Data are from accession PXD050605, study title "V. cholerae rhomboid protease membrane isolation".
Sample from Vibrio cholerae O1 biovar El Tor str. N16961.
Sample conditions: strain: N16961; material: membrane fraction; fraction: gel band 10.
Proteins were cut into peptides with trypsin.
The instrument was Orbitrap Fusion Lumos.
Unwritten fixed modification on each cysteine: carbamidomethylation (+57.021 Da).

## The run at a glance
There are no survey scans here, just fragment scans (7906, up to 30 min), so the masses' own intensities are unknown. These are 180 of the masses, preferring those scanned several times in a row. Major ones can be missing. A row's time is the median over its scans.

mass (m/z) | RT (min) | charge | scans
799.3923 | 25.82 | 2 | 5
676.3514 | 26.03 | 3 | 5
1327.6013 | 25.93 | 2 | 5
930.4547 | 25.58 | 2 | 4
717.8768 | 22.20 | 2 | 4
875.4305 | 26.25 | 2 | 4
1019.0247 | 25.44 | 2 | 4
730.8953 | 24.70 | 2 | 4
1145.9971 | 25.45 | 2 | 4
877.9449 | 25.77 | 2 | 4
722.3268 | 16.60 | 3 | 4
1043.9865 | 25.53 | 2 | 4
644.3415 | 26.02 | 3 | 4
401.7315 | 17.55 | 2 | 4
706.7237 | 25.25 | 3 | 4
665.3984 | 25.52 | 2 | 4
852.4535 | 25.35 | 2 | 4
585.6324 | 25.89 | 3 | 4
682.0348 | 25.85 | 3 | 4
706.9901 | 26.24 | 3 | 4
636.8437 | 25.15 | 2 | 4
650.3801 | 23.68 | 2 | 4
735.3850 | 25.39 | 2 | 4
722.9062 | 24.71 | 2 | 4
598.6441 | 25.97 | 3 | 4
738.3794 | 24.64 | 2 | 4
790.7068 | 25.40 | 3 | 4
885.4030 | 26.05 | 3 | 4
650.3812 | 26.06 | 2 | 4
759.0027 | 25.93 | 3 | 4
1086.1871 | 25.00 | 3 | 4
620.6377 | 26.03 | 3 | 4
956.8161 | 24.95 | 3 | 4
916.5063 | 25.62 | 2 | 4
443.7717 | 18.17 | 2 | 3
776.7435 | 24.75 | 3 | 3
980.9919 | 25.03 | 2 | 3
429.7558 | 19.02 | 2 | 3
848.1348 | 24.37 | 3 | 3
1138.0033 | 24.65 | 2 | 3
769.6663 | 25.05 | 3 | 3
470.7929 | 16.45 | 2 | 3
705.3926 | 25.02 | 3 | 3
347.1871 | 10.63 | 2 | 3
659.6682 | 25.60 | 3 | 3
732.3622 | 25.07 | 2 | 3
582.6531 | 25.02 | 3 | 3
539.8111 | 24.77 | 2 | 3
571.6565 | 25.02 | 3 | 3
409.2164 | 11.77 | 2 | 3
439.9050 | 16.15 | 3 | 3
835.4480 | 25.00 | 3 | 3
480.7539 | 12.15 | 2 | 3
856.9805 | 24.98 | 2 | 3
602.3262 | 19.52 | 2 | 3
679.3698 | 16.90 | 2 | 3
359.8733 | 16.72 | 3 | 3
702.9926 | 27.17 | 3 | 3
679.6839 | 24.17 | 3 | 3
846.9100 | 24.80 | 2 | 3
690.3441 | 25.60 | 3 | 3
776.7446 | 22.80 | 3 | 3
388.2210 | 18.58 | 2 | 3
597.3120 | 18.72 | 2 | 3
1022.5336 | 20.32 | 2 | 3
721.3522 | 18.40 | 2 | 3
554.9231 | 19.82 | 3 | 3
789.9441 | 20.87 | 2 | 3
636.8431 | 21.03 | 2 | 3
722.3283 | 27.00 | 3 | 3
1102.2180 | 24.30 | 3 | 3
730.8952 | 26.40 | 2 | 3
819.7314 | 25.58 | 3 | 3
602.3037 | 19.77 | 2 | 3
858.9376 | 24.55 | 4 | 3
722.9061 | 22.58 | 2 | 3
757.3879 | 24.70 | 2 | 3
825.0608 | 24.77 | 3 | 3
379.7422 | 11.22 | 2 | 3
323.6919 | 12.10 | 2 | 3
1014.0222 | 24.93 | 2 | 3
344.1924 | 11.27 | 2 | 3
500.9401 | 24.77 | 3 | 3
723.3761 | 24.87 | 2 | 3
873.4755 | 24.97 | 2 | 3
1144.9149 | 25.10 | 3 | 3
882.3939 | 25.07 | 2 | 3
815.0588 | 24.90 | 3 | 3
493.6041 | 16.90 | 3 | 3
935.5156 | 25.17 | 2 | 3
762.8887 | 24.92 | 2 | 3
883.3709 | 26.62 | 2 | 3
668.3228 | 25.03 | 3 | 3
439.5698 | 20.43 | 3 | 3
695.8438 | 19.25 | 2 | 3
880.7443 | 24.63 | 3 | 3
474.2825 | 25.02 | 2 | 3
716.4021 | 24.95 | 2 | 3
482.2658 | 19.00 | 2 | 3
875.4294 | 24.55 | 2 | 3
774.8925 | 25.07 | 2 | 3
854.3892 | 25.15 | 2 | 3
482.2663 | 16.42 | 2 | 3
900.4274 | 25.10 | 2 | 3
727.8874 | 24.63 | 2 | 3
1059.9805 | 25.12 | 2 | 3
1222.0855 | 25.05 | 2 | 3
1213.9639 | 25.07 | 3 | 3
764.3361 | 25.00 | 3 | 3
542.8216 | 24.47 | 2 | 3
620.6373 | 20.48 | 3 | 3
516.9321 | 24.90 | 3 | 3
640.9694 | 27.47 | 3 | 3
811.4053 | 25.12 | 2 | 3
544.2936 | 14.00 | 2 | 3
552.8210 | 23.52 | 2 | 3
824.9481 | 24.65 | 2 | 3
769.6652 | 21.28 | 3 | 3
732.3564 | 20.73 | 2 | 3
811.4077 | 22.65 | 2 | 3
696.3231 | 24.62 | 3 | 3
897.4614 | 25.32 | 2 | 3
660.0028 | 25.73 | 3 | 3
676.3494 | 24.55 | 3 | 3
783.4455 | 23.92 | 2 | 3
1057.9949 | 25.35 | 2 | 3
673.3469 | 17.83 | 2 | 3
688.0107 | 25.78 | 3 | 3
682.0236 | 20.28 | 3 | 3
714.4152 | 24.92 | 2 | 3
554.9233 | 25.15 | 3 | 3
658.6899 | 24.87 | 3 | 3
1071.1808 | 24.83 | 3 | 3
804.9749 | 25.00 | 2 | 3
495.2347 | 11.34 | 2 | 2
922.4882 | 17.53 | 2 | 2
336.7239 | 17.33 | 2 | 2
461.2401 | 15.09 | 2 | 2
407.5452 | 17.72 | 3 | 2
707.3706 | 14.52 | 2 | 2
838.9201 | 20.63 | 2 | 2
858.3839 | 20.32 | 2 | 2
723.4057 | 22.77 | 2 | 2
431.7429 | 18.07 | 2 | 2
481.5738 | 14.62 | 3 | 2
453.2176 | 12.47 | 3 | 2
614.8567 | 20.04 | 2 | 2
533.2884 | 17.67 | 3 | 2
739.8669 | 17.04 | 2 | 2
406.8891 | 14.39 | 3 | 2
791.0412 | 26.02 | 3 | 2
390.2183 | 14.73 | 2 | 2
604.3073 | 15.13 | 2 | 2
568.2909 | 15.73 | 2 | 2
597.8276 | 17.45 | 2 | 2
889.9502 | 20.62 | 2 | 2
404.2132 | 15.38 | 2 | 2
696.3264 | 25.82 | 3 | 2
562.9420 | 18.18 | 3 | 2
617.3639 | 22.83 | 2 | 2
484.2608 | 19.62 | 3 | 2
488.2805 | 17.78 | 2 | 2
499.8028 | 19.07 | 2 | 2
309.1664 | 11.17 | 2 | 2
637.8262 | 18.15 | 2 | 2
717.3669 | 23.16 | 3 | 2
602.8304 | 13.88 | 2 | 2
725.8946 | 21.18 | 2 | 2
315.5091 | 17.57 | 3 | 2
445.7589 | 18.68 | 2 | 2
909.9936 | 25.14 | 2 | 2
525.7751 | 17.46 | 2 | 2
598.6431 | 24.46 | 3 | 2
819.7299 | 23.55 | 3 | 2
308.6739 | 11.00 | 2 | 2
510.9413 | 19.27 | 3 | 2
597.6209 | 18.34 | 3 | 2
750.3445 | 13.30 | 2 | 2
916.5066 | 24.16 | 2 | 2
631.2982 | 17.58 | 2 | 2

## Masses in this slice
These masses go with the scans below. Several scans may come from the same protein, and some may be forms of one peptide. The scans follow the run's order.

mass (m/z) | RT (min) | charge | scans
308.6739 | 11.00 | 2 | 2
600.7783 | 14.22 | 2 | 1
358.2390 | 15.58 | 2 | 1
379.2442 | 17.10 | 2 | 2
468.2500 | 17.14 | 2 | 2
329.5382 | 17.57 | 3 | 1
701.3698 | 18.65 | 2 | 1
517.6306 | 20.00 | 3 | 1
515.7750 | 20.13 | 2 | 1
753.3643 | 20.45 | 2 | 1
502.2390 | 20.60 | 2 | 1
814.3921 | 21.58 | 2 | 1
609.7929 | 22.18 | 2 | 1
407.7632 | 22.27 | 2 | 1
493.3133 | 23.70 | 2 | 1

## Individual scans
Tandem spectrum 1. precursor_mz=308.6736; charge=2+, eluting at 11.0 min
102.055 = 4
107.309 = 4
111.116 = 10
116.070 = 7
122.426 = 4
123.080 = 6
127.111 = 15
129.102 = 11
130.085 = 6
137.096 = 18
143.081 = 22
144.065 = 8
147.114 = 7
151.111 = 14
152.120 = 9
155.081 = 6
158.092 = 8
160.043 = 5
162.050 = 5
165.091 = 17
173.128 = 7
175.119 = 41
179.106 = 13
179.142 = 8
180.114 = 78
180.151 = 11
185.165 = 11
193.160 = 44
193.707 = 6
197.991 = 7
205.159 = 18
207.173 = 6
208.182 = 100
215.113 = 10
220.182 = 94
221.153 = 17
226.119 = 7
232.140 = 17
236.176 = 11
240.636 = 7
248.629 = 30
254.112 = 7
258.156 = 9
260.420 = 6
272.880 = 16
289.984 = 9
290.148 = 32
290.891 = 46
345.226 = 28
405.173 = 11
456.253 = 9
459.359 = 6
Likeliest peptide: no peptide assigned

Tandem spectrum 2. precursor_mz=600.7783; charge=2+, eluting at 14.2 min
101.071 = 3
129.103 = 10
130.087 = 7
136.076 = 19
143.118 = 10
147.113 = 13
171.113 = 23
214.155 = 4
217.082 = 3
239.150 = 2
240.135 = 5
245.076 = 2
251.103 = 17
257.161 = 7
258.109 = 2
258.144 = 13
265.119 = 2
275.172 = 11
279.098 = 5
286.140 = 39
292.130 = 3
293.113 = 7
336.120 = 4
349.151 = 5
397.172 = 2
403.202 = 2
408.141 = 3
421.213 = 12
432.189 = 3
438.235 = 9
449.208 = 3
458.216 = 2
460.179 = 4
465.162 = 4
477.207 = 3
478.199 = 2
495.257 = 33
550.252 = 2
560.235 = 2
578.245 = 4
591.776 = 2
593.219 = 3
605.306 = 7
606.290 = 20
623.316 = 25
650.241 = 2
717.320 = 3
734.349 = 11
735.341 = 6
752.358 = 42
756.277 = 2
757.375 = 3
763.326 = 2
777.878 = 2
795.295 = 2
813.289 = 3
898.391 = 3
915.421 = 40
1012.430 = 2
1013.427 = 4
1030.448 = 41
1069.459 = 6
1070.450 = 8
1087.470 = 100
Likeliest peptide: LGDYEQGYQK, 99%
Protein: Lipoprotein (VC_0688, Q9KU41)
Identified fragments: y_1 = 147.113, y_2 = 275.172, y_3 = 438.235, y_4 = 495.257, y_5 = 623.316, y_6 = 752.358, y_7 = 915.421, y_7++ = 458.216, y_8 = 1030.448, y_9 = 1087.470, b_2 = 171.113, b_3 = 286.140, b_4 = 449.208, b_5 = 578.245, b_7 = 763.326, y_1-H2O = 129.103, y_1-NH3 = 130.087, y_2-H2O = 257.161, y_3-NH3 = 421.213, y_5-NH3 = 606.290, y_6-H2O = 734.349, y_7-NH3 = 898.391, y_8-H2O = 1012.430, y_8-NH3 = 1013.427, y_9-H2O = 1069.459, y_9-NH3 = 1070.450, b_5-H2O = 560.235, a_2 = 143.118, a_3 = 258.144, a_5 = 550.252, parent-H2O++ = 591.776, DY-CO internal = 251.103, EQ internal = 258.109, YE-CO internal = 265.119, DY internal = 279.098, YQ internal = 292.130, YE internal = 293.113, GDY internal = 336.120, QGY internal = 349.151, DYE internal = 408.141, GDYE internal = 465.162, QGYQ internal = 477.207, immonium Q = 101.071, immonium Y = 136.076

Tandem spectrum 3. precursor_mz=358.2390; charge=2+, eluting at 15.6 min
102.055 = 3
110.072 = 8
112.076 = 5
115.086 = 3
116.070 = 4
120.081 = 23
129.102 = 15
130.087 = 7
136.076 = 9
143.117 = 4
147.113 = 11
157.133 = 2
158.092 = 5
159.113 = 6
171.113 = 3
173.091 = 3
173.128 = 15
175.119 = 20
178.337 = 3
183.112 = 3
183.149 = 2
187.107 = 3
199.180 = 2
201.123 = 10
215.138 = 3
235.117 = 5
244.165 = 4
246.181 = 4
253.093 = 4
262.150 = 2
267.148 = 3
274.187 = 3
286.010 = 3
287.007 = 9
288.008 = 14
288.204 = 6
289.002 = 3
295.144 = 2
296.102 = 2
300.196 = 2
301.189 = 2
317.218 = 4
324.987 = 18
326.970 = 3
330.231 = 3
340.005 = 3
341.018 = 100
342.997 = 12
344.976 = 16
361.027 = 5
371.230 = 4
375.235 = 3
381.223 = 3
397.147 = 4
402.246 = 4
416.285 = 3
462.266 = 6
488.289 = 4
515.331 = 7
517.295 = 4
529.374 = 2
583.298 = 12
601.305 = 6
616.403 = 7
Likeliest peptide: VSLVAVK, 90%
Protein: Trk system potassium uptake protein TrkA (VC_0043, Q9KVU6)
Identified fragments: y_1 = 147.113, y_2 = 246.181, y_3 = 317.218, y_4 = 416.285, y_5 = 529.374, y_6 = 616.403, b_2 = 187.107, b_3 = 300.196, y_1-H2O = 129.102, y_1-NH3 = 130.087, a_2 = 159.113

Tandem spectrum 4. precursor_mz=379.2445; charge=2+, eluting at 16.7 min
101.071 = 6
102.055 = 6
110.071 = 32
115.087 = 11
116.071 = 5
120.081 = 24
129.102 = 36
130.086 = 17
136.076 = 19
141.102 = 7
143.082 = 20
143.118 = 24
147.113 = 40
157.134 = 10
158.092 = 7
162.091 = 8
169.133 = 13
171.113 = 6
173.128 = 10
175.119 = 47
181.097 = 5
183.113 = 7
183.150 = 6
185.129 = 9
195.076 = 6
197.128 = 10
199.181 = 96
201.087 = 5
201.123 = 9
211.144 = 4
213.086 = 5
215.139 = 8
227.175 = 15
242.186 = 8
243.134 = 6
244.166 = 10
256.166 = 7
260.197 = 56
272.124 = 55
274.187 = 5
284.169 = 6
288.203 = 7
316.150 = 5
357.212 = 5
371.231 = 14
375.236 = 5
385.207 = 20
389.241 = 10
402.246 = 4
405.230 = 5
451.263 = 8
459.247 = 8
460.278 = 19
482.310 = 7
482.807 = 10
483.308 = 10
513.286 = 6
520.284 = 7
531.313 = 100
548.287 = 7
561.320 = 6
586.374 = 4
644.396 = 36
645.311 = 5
Likeliest peptide: LLAAELK, 99%
Protein: Sui1 family protein (VC_A0570, Q9KM19)
Identified fragments: y_1 = 147.113, y_2 = 260.197, y_3 = 389.241, y_4 = 460.278, y_5 = 531.313, y_6 = 644.396, b_2 = 227.175, y_1-H2O = 129.102, y_1-NH3 = 130.086, y_2-H2O = 242.186, y_3-H2O = 371.231, a_2 = 199.181, AA-CO internal = 115.087, AA internal = 143.082, LA-CO internal = 157.134, LA internal = 185.129, AE internal = 201.087, EL-CO internal = 215.139, EL internal = 243.134, LAA internal = 256.166, AAE internal = 272.124, LAAE internal = 385.207, immonium E = 102.055

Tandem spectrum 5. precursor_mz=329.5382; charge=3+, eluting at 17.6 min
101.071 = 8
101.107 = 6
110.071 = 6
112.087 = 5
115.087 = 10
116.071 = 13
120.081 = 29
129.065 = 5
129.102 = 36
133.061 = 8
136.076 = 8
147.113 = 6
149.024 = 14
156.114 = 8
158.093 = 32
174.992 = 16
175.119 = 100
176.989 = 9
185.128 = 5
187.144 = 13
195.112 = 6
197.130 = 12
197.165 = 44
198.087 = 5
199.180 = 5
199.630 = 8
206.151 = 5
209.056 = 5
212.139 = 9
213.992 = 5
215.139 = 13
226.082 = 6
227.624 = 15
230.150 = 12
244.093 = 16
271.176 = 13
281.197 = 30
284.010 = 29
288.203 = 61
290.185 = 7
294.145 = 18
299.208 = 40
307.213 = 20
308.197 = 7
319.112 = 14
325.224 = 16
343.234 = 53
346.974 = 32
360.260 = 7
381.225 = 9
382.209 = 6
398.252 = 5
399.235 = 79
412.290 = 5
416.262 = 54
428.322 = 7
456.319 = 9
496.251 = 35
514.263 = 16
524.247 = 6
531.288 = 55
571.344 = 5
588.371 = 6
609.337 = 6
Likeliest peptide: KTLIDQLR, 99%
Protein: 5'-nucleotidase (nutA, Q9KQ30)
Identified fragments: y_1 = 175.119, y_2 = 288.203, y_3 = 416.262, y_4 = 531.288, b_2 = 230.150, b_3 = 343.234, b_4 = 456.319, b_5 = 571.344, y_1-NH3 = 158.093, y_2-NH3 = 271.176, y_3-H2O = 398.252, y_3-NH3 = 399.235, y_4-NH3 = 514.263, b_2-H2O = 212.139, b_3-H2O = 325.224, a_1 = 101.107, a_4 = 428.322, TL-CO internal = 187.144, TL-H2O internal = 197.130, TL internal = 215.139, DQ internal = 244.093, immonium Q = 101.071, immonium R-NH3 = 112.087

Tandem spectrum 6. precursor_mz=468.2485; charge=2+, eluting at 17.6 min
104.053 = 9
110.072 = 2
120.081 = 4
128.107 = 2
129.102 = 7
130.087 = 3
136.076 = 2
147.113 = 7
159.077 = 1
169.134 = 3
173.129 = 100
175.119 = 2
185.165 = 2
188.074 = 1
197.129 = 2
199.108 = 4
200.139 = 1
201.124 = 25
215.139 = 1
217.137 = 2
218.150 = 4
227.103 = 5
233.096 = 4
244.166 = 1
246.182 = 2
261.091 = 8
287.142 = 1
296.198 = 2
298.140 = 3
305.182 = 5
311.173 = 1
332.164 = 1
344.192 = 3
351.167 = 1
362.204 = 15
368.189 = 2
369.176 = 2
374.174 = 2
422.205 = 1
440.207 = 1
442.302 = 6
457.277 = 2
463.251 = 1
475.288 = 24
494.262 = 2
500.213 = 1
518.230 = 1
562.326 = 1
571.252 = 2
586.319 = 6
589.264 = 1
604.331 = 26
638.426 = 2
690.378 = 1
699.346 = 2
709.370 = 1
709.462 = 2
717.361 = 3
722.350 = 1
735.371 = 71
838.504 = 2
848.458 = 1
Likeliest peptide: SLMELGSAK, 99%
Protein: Lipoprotein (VC_0688, Q9KU41)
Identified fragments: y_1 = 147.113, y_2 = 218.150, y_3 = 305.182, y_4 = 362.204, y_5 = 475.288, y_6 = 604.331, y_7 = 735.371, y_7++ = 368.189, y_8 = 848.458, b_2 = 201.124, b_3 = 332.164, y_1-H2O = 129.102, y_1-NH3 = 130.087, y_2-H2O = 200.139, y_4-H2O = 344.192, y_5-H2O = 457.277, y_6-H2O = 586.319, y_7-H2O = 717.361, a_2 = 173.129, SA internal = 159.077, ME-CO internal = 233.096, ME internal = 261.091, LME internal = 374.174, immonium M = 104.053

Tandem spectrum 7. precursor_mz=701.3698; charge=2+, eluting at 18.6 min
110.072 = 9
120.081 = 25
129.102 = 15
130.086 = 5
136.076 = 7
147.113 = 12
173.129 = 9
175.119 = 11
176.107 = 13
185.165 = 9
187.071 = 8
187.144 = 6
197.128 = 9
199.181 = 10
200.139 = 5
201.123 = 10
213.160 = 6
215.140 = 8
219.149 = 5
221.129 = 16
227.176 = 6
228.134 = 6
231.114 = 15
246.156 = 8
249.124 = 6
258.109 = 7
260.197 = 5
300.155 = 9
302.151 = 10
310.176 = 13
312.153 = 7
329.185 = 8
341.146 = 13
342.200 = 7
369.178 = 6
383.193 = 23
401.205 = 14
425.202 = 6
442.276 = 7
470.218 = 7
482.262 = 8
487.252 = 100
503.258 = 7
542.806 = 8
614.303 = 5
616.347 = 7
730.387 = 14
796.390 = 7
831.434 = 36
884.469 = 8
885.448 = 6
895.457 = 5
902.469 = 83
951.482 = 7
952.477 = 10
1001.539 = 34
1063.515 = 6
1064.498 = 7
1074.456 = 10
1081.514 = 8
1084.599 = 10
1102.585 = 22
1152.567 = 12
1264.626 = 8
Likeliest peptide: ADLTVATNLQEAR, 99%
Protein: Bifunctional uridylyltransferase/uridylyl-removing enzyme (glnD, Q9KPV0)
Identified fragments: y_1 = 175.119, y_2 = 246.156, y_4 = 503.258, y_5 = 616.347, y_6 = 730.387, y_7 = 831.434, y_8 = 902.469, y_9 = 1001.539, y_10 = 1102.585, b_2 = 187.071, b_3 = 300.155, b_4 = 401.205, y_8-NH3 = 885.448, b_4-H2O = 383.193, b_5-H2O = 482.262, TNL internal = 329.185

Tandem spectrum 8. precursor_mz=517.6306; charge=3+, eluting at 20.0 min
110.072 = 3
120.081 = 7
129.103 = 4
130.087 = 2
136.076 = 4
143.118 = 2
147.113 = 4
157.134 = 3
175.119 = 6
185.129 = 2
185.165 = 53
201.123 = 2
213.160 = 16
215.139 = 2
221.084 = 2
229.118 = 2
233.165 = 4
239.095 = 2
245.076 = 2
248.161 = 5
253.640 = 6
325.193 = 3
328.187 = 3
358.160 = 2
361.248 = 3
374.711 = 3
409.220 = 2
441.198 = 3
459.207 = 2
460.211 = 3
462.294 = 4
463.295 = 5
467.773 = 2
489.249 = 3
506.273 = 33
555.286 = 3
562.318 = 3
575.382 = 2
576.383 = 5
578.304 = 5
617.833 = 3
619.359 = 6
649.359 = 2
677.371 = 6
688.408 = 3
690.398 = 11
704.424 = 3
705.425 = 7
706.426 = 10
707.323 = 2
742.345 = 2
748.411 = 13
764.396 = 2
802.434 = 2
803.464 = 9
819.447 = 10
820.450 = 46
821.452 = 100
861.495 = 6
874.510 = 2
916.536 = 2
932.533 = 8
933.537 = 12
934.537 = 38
Likeliest peptide: ALHQQVAIALPAYR, 99%
Protein: Glycogen synthase (glgA, Q9KRB6)
Identified fragments: y_1 = 175.119, y_3 = 409.220, y_4 = 506.273, y_4++ = 253.640, y_5 = 619.359, y_6 = 690.398, y_8 = 874.510, b_2 = 185.129, b_5 = 578.304, b_6 = 677.371, b_7 = 748.411, b_7++ = 374.711, b_8 = 861.495, b_9 = 932.533, y_4-NH3 = 489.249, a_2 = 157.134, immonium H = 110.072, immonium Y = 136.076
Apparently also in the isolation window: VLDELTLTK [z=2] - y_1 = 147.113, b_2 = 213.160, y_2 = 248.161, b_3 = 328.187, y_3 = 361.248, y_4 = 462.294, y_6 = 704.424, y_7 = 819.447

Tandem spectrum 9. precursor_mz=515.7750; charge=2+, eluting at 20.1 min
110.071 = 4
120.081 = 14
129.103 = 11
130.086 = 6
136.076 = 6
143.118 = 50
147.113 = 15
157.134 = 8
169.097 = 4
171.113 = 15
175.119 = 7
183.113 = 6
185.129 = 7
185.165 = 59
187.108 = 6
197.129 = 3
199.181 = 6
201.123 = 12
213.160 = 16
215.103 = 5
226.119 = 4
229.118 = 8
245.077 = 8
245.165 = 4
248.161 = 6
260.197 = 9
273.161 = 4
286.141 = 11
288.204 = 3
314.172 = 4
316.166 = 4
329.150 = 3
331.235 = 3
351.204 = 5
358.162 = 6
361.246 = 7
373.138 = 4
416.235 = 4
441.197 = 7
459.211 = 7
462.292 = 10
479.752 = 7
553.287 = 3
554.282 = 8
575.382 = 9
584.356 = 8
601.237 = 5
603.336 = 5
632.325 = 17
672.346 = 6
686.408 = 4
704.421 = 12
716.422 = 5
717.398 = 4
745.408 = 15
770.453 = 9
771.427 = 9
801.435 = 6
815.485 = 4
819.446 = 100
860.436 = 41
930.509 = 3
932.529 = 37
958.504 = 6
Likeliest peptide: GLDLDDAALK, 99%
Protein: Sui1 family protein (VC_A0570, Q9KM19)
Identified fragments: y_1 = 147.113, y_2 = 260.197, y_3 = 331.235, y_6 = 632.325, y_7 = 745.408, y_8 = 860.436, b_2 = 171.113, b_3 = 286.141, y_1-H2O = 129.103, y_1-NH3 = 130.086, a_2 = 143.118, DDAA internal = 373.138
Apparently also in the isolation window: VLDELTLTK [z=2] - b_2 = 213.160, y_2 = 248.161, y_3 = 361.246, y_4 = 462.292, y_6 = 704.421, y_7 = 819.446, y_8 = 932.529

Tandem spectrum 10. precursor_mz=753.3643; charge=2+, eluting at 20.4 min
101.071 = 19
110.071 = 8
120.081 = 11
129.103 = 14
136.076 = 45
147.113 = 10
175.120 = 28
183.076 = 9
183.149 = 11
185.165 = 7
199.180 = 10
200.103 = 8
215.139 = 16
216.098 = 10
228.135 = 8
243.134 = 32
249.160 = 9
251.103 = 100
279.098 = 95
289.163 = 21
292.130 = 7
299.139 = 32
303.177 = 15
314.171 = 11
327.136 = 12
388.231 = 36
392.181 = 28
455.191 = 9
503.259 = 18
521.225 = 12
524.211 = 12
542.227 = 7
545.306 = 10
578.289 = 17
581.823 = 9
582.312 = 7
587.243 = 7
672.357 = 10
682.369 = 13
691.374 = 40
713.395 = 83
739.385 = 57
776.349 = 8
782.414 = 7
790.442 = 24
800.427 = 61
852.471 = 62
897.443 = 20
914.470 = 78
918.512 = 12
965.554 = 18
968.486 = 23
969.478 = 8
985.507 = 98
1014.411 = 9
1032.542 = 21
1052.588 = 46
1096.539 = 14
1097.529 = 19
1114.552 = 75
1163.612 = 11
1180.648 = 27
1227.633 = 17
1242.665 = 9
Likeliest peptide: DYLEANSPIDVNR, 99%
Protein: 5'-nucleotidase (nutA, Q9KQ30)
Identified fragments: y_1 = 175.120, y_2 = 289.163, y_3 = 388.231, y_4 = 503.259, y_6 = 713.395, y_7 = 800.427, y_8 = 914.470, y_9 = 985.507, y_10 = 1114.552, y_11 = 1227.633, b_2 = 279.098, b_3 = 392.181, b_4 = 521.225, y_7-H2O = 782.414, y_8-NH3 = 897.443, y_9-NH3 = 968.486, y_10-H2O = 1096.539, y_10-NH3 = 1097.529, a_2 = 251.103, LE-CO internal = 215.139, LE internal = 243.134, LEA internal = 314.171, immonium Y = 136.076

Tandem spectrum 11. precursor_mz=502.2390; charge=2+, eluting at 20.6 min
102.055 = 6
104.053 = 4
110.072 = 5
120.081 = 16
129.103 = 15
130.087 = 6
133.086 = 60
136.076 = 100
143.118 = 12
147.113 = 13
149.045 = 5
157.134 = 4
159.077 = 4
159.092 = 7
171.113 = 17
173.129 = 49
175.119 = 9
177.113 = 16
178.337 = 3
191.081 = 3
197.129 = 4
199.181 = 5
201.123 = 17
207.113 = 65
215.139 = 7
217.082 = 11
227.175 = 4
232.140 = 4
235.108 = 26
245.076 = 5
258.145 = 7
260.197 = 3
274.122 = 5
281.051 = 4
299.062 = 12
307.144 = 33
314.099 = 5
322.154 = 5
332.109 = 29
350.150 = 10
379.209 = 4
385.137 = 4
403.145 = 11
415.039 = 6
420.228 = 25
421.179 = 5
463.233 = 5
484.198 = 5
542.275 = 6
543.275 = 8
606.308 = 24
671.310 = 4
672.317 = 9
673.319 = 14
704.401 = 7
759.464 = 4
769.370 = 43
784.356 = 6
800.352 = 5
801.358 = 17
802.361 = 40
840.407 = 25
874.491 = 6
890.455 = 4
Likeliest peptide: YAYWLCK, 99%
Protein: RNA polymerase sigma factor (VC_1045, Q9KT60)
Identified fragments: y_1 = 147.113, y_2 = 307.144, y_3 = 420.228, y_4 = 606.308, y_5 = 769.370, y_6 = 840.407, b_2 = 235.108, y_1-H2O = 129.103, y_1-NH3 = 130.087, a_2 = 207.113, LC internal = 274.122, YW-CO internal = 322.154, YW internal = 350.150, YWL internal = 463.233, immonium Y = 136.076, immonium W = 159.092

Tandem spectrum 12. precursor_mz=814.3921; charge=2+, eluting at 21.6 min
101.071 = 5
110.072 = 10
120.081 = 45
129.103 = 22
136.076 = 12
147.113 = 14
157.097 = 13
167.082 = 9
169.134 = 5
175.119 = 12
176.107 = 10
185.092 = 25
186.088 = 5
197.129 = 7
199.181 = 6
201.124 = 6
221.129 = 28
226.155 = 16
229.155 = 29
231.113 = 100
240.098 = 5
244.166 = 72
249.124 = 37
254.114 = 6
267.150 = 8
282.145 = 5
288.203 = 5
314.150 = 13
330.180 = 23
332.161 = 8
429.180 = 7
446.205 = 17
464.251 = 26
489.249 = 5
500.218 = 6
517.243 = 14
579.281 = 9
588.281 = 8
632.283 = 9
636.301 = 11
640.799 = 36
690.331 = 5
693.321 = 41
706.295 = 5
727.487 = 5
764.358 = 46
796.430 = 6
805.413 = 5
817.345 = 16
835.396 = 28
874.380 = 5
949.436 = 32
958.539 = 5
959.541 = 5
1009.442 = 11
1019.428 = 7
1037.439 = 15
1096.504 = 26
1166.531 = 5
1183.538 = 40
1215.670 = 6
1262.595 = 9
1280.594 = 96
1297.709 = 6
Likeliest peptide: FTVPSFNAAGGDGYPK, 99%
Protein: 5'-nucleotidase (nutA, Q9KQ30)
Identified fragments: y_1 = 147.113, y_2 = 244.166, y_4 = 464.251, y_5 = 579.281, y_6 = 636.301, y_7 = 693.321, y_8 = 764.358, y_9 = 835.396, y_10 = 949.436, y_11 = 1096.504, y_12 = 1183.538, y_13 = 1280.594, y_13++ = 640.799, y_14++ = 690.331, b_2 = 249.124, y_1-H2O = 129.103, y_2-H2O = 226.155, y_13-NH3++ = 632.283, b_2-H2O = 231.113, b_3-H2O = 330.180, a_2 = 221.129, PS-CO internal = 157.097, PS-H2O internal = 167.082, VP-CO internal = 169.134, PS internal = 185.092, NA internal = 186.088, VP internal = 197.129, TV internal = 201.124, PSF-H2O internal = 314.150, PSF internal = 332.161, PSFN internal = 446.205, PSFNA internal = 517.243, PSFNAA internal = 588.281, immonium F = 120.081, immonium Y = 136.076

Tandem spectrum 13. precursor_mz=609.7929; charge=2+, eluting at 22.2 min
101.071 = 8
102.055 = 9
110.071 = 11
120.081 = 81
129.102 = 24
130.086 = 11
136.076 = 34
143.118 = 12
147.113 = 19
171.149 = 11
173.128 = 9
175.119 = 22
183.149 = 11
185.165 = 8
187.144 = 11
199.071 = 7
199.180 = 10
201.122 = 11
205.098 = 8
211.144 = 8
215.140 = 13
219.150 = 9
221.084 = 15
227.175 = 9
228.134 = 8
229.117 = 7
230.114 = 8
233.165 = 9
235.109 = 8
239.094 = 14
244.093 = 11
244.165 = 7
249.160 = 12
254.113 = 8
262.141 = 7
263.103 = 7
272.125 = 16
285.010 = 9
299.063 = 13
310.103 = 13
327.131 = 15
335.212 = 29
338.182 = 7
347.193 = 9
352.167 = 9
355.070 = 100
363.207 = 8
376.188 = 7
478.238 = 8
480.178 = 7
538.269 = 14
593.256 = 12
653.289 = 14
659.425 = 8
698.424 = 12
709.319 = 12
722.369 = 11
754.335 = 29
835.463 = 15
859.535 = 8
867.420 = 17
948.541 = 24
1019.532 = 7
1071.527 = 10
Likeliest peptide: FGFLTDAEYR, 99%
Protein: Bifunctional uridylyltransferase/uridylyl-removing enzyme (glnD, Q9KPV0)
Identified fragments: y_1 = 175.119, y_2 = 338.182, y_4 = 538.269, y_5 = 653.289, y_6 = 754.335, y_7 = 867.420, b_2 = 205.098, b_3 = 352.167, immonium E = 102.055, immonium F = 120.081, immonium Y = 136.076

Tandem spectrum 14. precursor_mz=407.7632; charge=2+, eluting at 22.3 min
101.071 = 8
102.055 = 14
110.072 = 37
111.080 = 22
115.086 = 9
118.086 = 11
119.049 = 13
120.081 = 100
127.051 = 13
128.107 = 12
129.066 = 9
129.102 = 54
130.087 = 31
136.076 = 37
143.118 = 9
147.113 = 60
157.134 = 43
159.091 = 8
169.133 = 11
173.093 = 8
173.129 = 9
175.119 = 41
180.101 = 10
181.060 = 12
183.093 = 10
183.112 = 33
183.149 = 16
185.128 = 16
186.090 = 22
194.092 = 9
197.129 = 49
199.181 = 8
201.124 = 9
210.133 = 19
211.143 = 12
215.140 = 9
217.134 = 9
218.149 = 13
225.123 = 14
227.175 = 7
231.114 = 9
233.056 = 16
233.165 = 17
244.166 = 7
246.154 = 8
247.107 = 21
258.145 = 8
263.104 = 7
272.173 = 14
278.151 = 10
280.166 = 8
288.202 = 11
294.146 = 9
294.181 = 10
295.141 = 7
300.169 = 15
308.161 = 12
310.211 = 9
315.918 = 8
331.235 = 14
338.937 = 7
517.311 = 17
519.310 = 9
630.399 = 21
Likeliest peptide: ALLWLAK, 85%
Protein: DUF1145 domain-containing protein (VC_0145, Q9KVJ8)
Identified fragments: y_1 = 147.113, y_2 = 218.149, y_3 = 331.235, y_4 = 517.311, y_5 = 630.399, b_2 = 185.128, y_1-H2O = 129.102, y_1-NH3 = 130.087, y_2-NH3 = 201.124, a_2 = 157.134, immonium W = 159.091

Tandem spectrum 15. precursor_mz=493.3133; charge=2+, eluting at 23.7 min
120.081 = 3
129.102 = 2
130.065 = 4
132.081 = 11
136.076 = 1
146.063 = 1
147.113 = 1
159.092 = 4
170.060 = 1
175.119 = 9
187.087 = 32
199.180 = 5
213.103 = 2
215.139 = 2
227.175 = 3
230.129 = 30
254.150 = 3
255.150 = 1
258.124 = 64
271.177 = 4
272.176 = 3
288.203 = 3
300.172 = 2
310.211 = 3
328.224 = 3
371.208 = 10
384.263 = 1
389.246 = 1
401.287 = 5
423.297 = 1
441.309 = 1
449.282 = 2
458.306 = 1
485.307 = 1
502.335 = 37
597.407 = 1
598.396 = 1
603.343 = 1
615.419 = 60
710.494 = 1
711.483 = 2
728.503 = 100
Likeliest peptide: AWLITILR, 99%
Protein: RNA polymerase sigma factor (VC_1045, Q9KT60)
Identified fragments: y_1 = 175.119, y_2 = 288.203, y_3 = 401.287, y_4 = 502.335, y_5 = 615.419, y_6 = 728.503, b_2 = 258.124, b_3 = 371.208, y_2-NH3 = 271.177, y_3-NH3 = 384.263, y_4-NH3 = 485.307, y_5-H2O = 597.407, y_5-NH3 = 598.396, y_6-H2O = 710.494, y_6-NH3 = 711.483, y_7-NH3++ = 449.282, a_2 = 230.129, LI-CO internal = 199.180, IT internal = 215.139, LI internal = 227.175, WL-CO internal = 272.176, WL internal = 300.172, LIT-H2O internal = 310.211, LIT internal = 328.224, LITI internal = 441.309, immonium W = 159.092

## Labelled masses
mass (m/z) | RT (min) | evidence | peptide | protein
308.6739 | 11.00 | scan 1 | no label | -
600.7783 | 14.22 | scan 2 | LGDYEQGYQK | Lipoprotein (Q9KU41)
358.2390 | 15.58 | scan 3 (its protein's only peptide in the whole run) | VSLVAVK | Trk system potassium uptake protein TrkA (Q9KVU6) (rests on one peptide)
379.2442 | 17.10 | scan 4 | LLAAELK | Sui1 family protein (Q9KM19)
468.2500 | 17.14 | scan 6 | SLMELGSAK | Lipoprotein (Q9KU41)
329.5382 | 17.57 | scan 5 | KTLIDQLR | nutA
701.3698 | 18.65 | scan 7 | ADLTVATNLQEAR | glnD
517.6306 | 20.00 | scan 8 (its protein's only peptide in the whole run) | ALHQQVAIALPAYR | glgA (rests on one peptide)
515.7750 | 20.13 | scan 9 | GLDLDDAALK | Sui1 family protein (Q9KM19)
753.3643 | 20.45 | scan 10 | DYLEANSPIDVNR | nutA
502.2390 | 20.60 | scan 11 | YAYWLCK | RNA polymerase sigma factor (Q9KT60)
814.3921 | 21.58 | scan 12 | FTVPSFNAAGGDGYPK | nutA
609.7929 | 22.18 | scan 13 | FGFLTDAEYR | glnD
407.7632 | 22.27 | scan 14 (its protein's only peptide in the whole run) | ALLWLAK | DUF1145 domain-containing protein (Q9KVJ8) (rests on one peptide)
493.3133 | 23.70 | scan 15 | AWLITILR | RNA polymerase sigma factor (Q9KT60)

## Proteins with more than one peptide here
- Scans 2 and 6: 2 peptides of Lipoprotein (VC_0688, Q9KU41). These scans cover residues 48-66 of its 113 residues.
- Scans 4 and 9: 2 peptides of Sui1 family protein (VC_A0570, Q9KM19). These scans cover residues 47-63 of its 103 residues.
- Scans 5, 10 and 12: 3 peptides of 5'-nucleotidase (nutA, Q9KQ30). These scans cover residues 64-71, 496-511 and 531-543 of its 553 residues.
- Scans 7 and 13: 2 peptides of Bifunctional uridylyltransferase/uridylyl-removing enzyme (glnD, Q9KPV0). These scans cover residues 137-149 and 234-243 of its 876 residues.
- Scans 11 and 15: 2 peptides of RNA polymerase sigma factor (VC_1045, Q9KT60). These scans cover residues 41-47 and 78-85 of its 188 residues.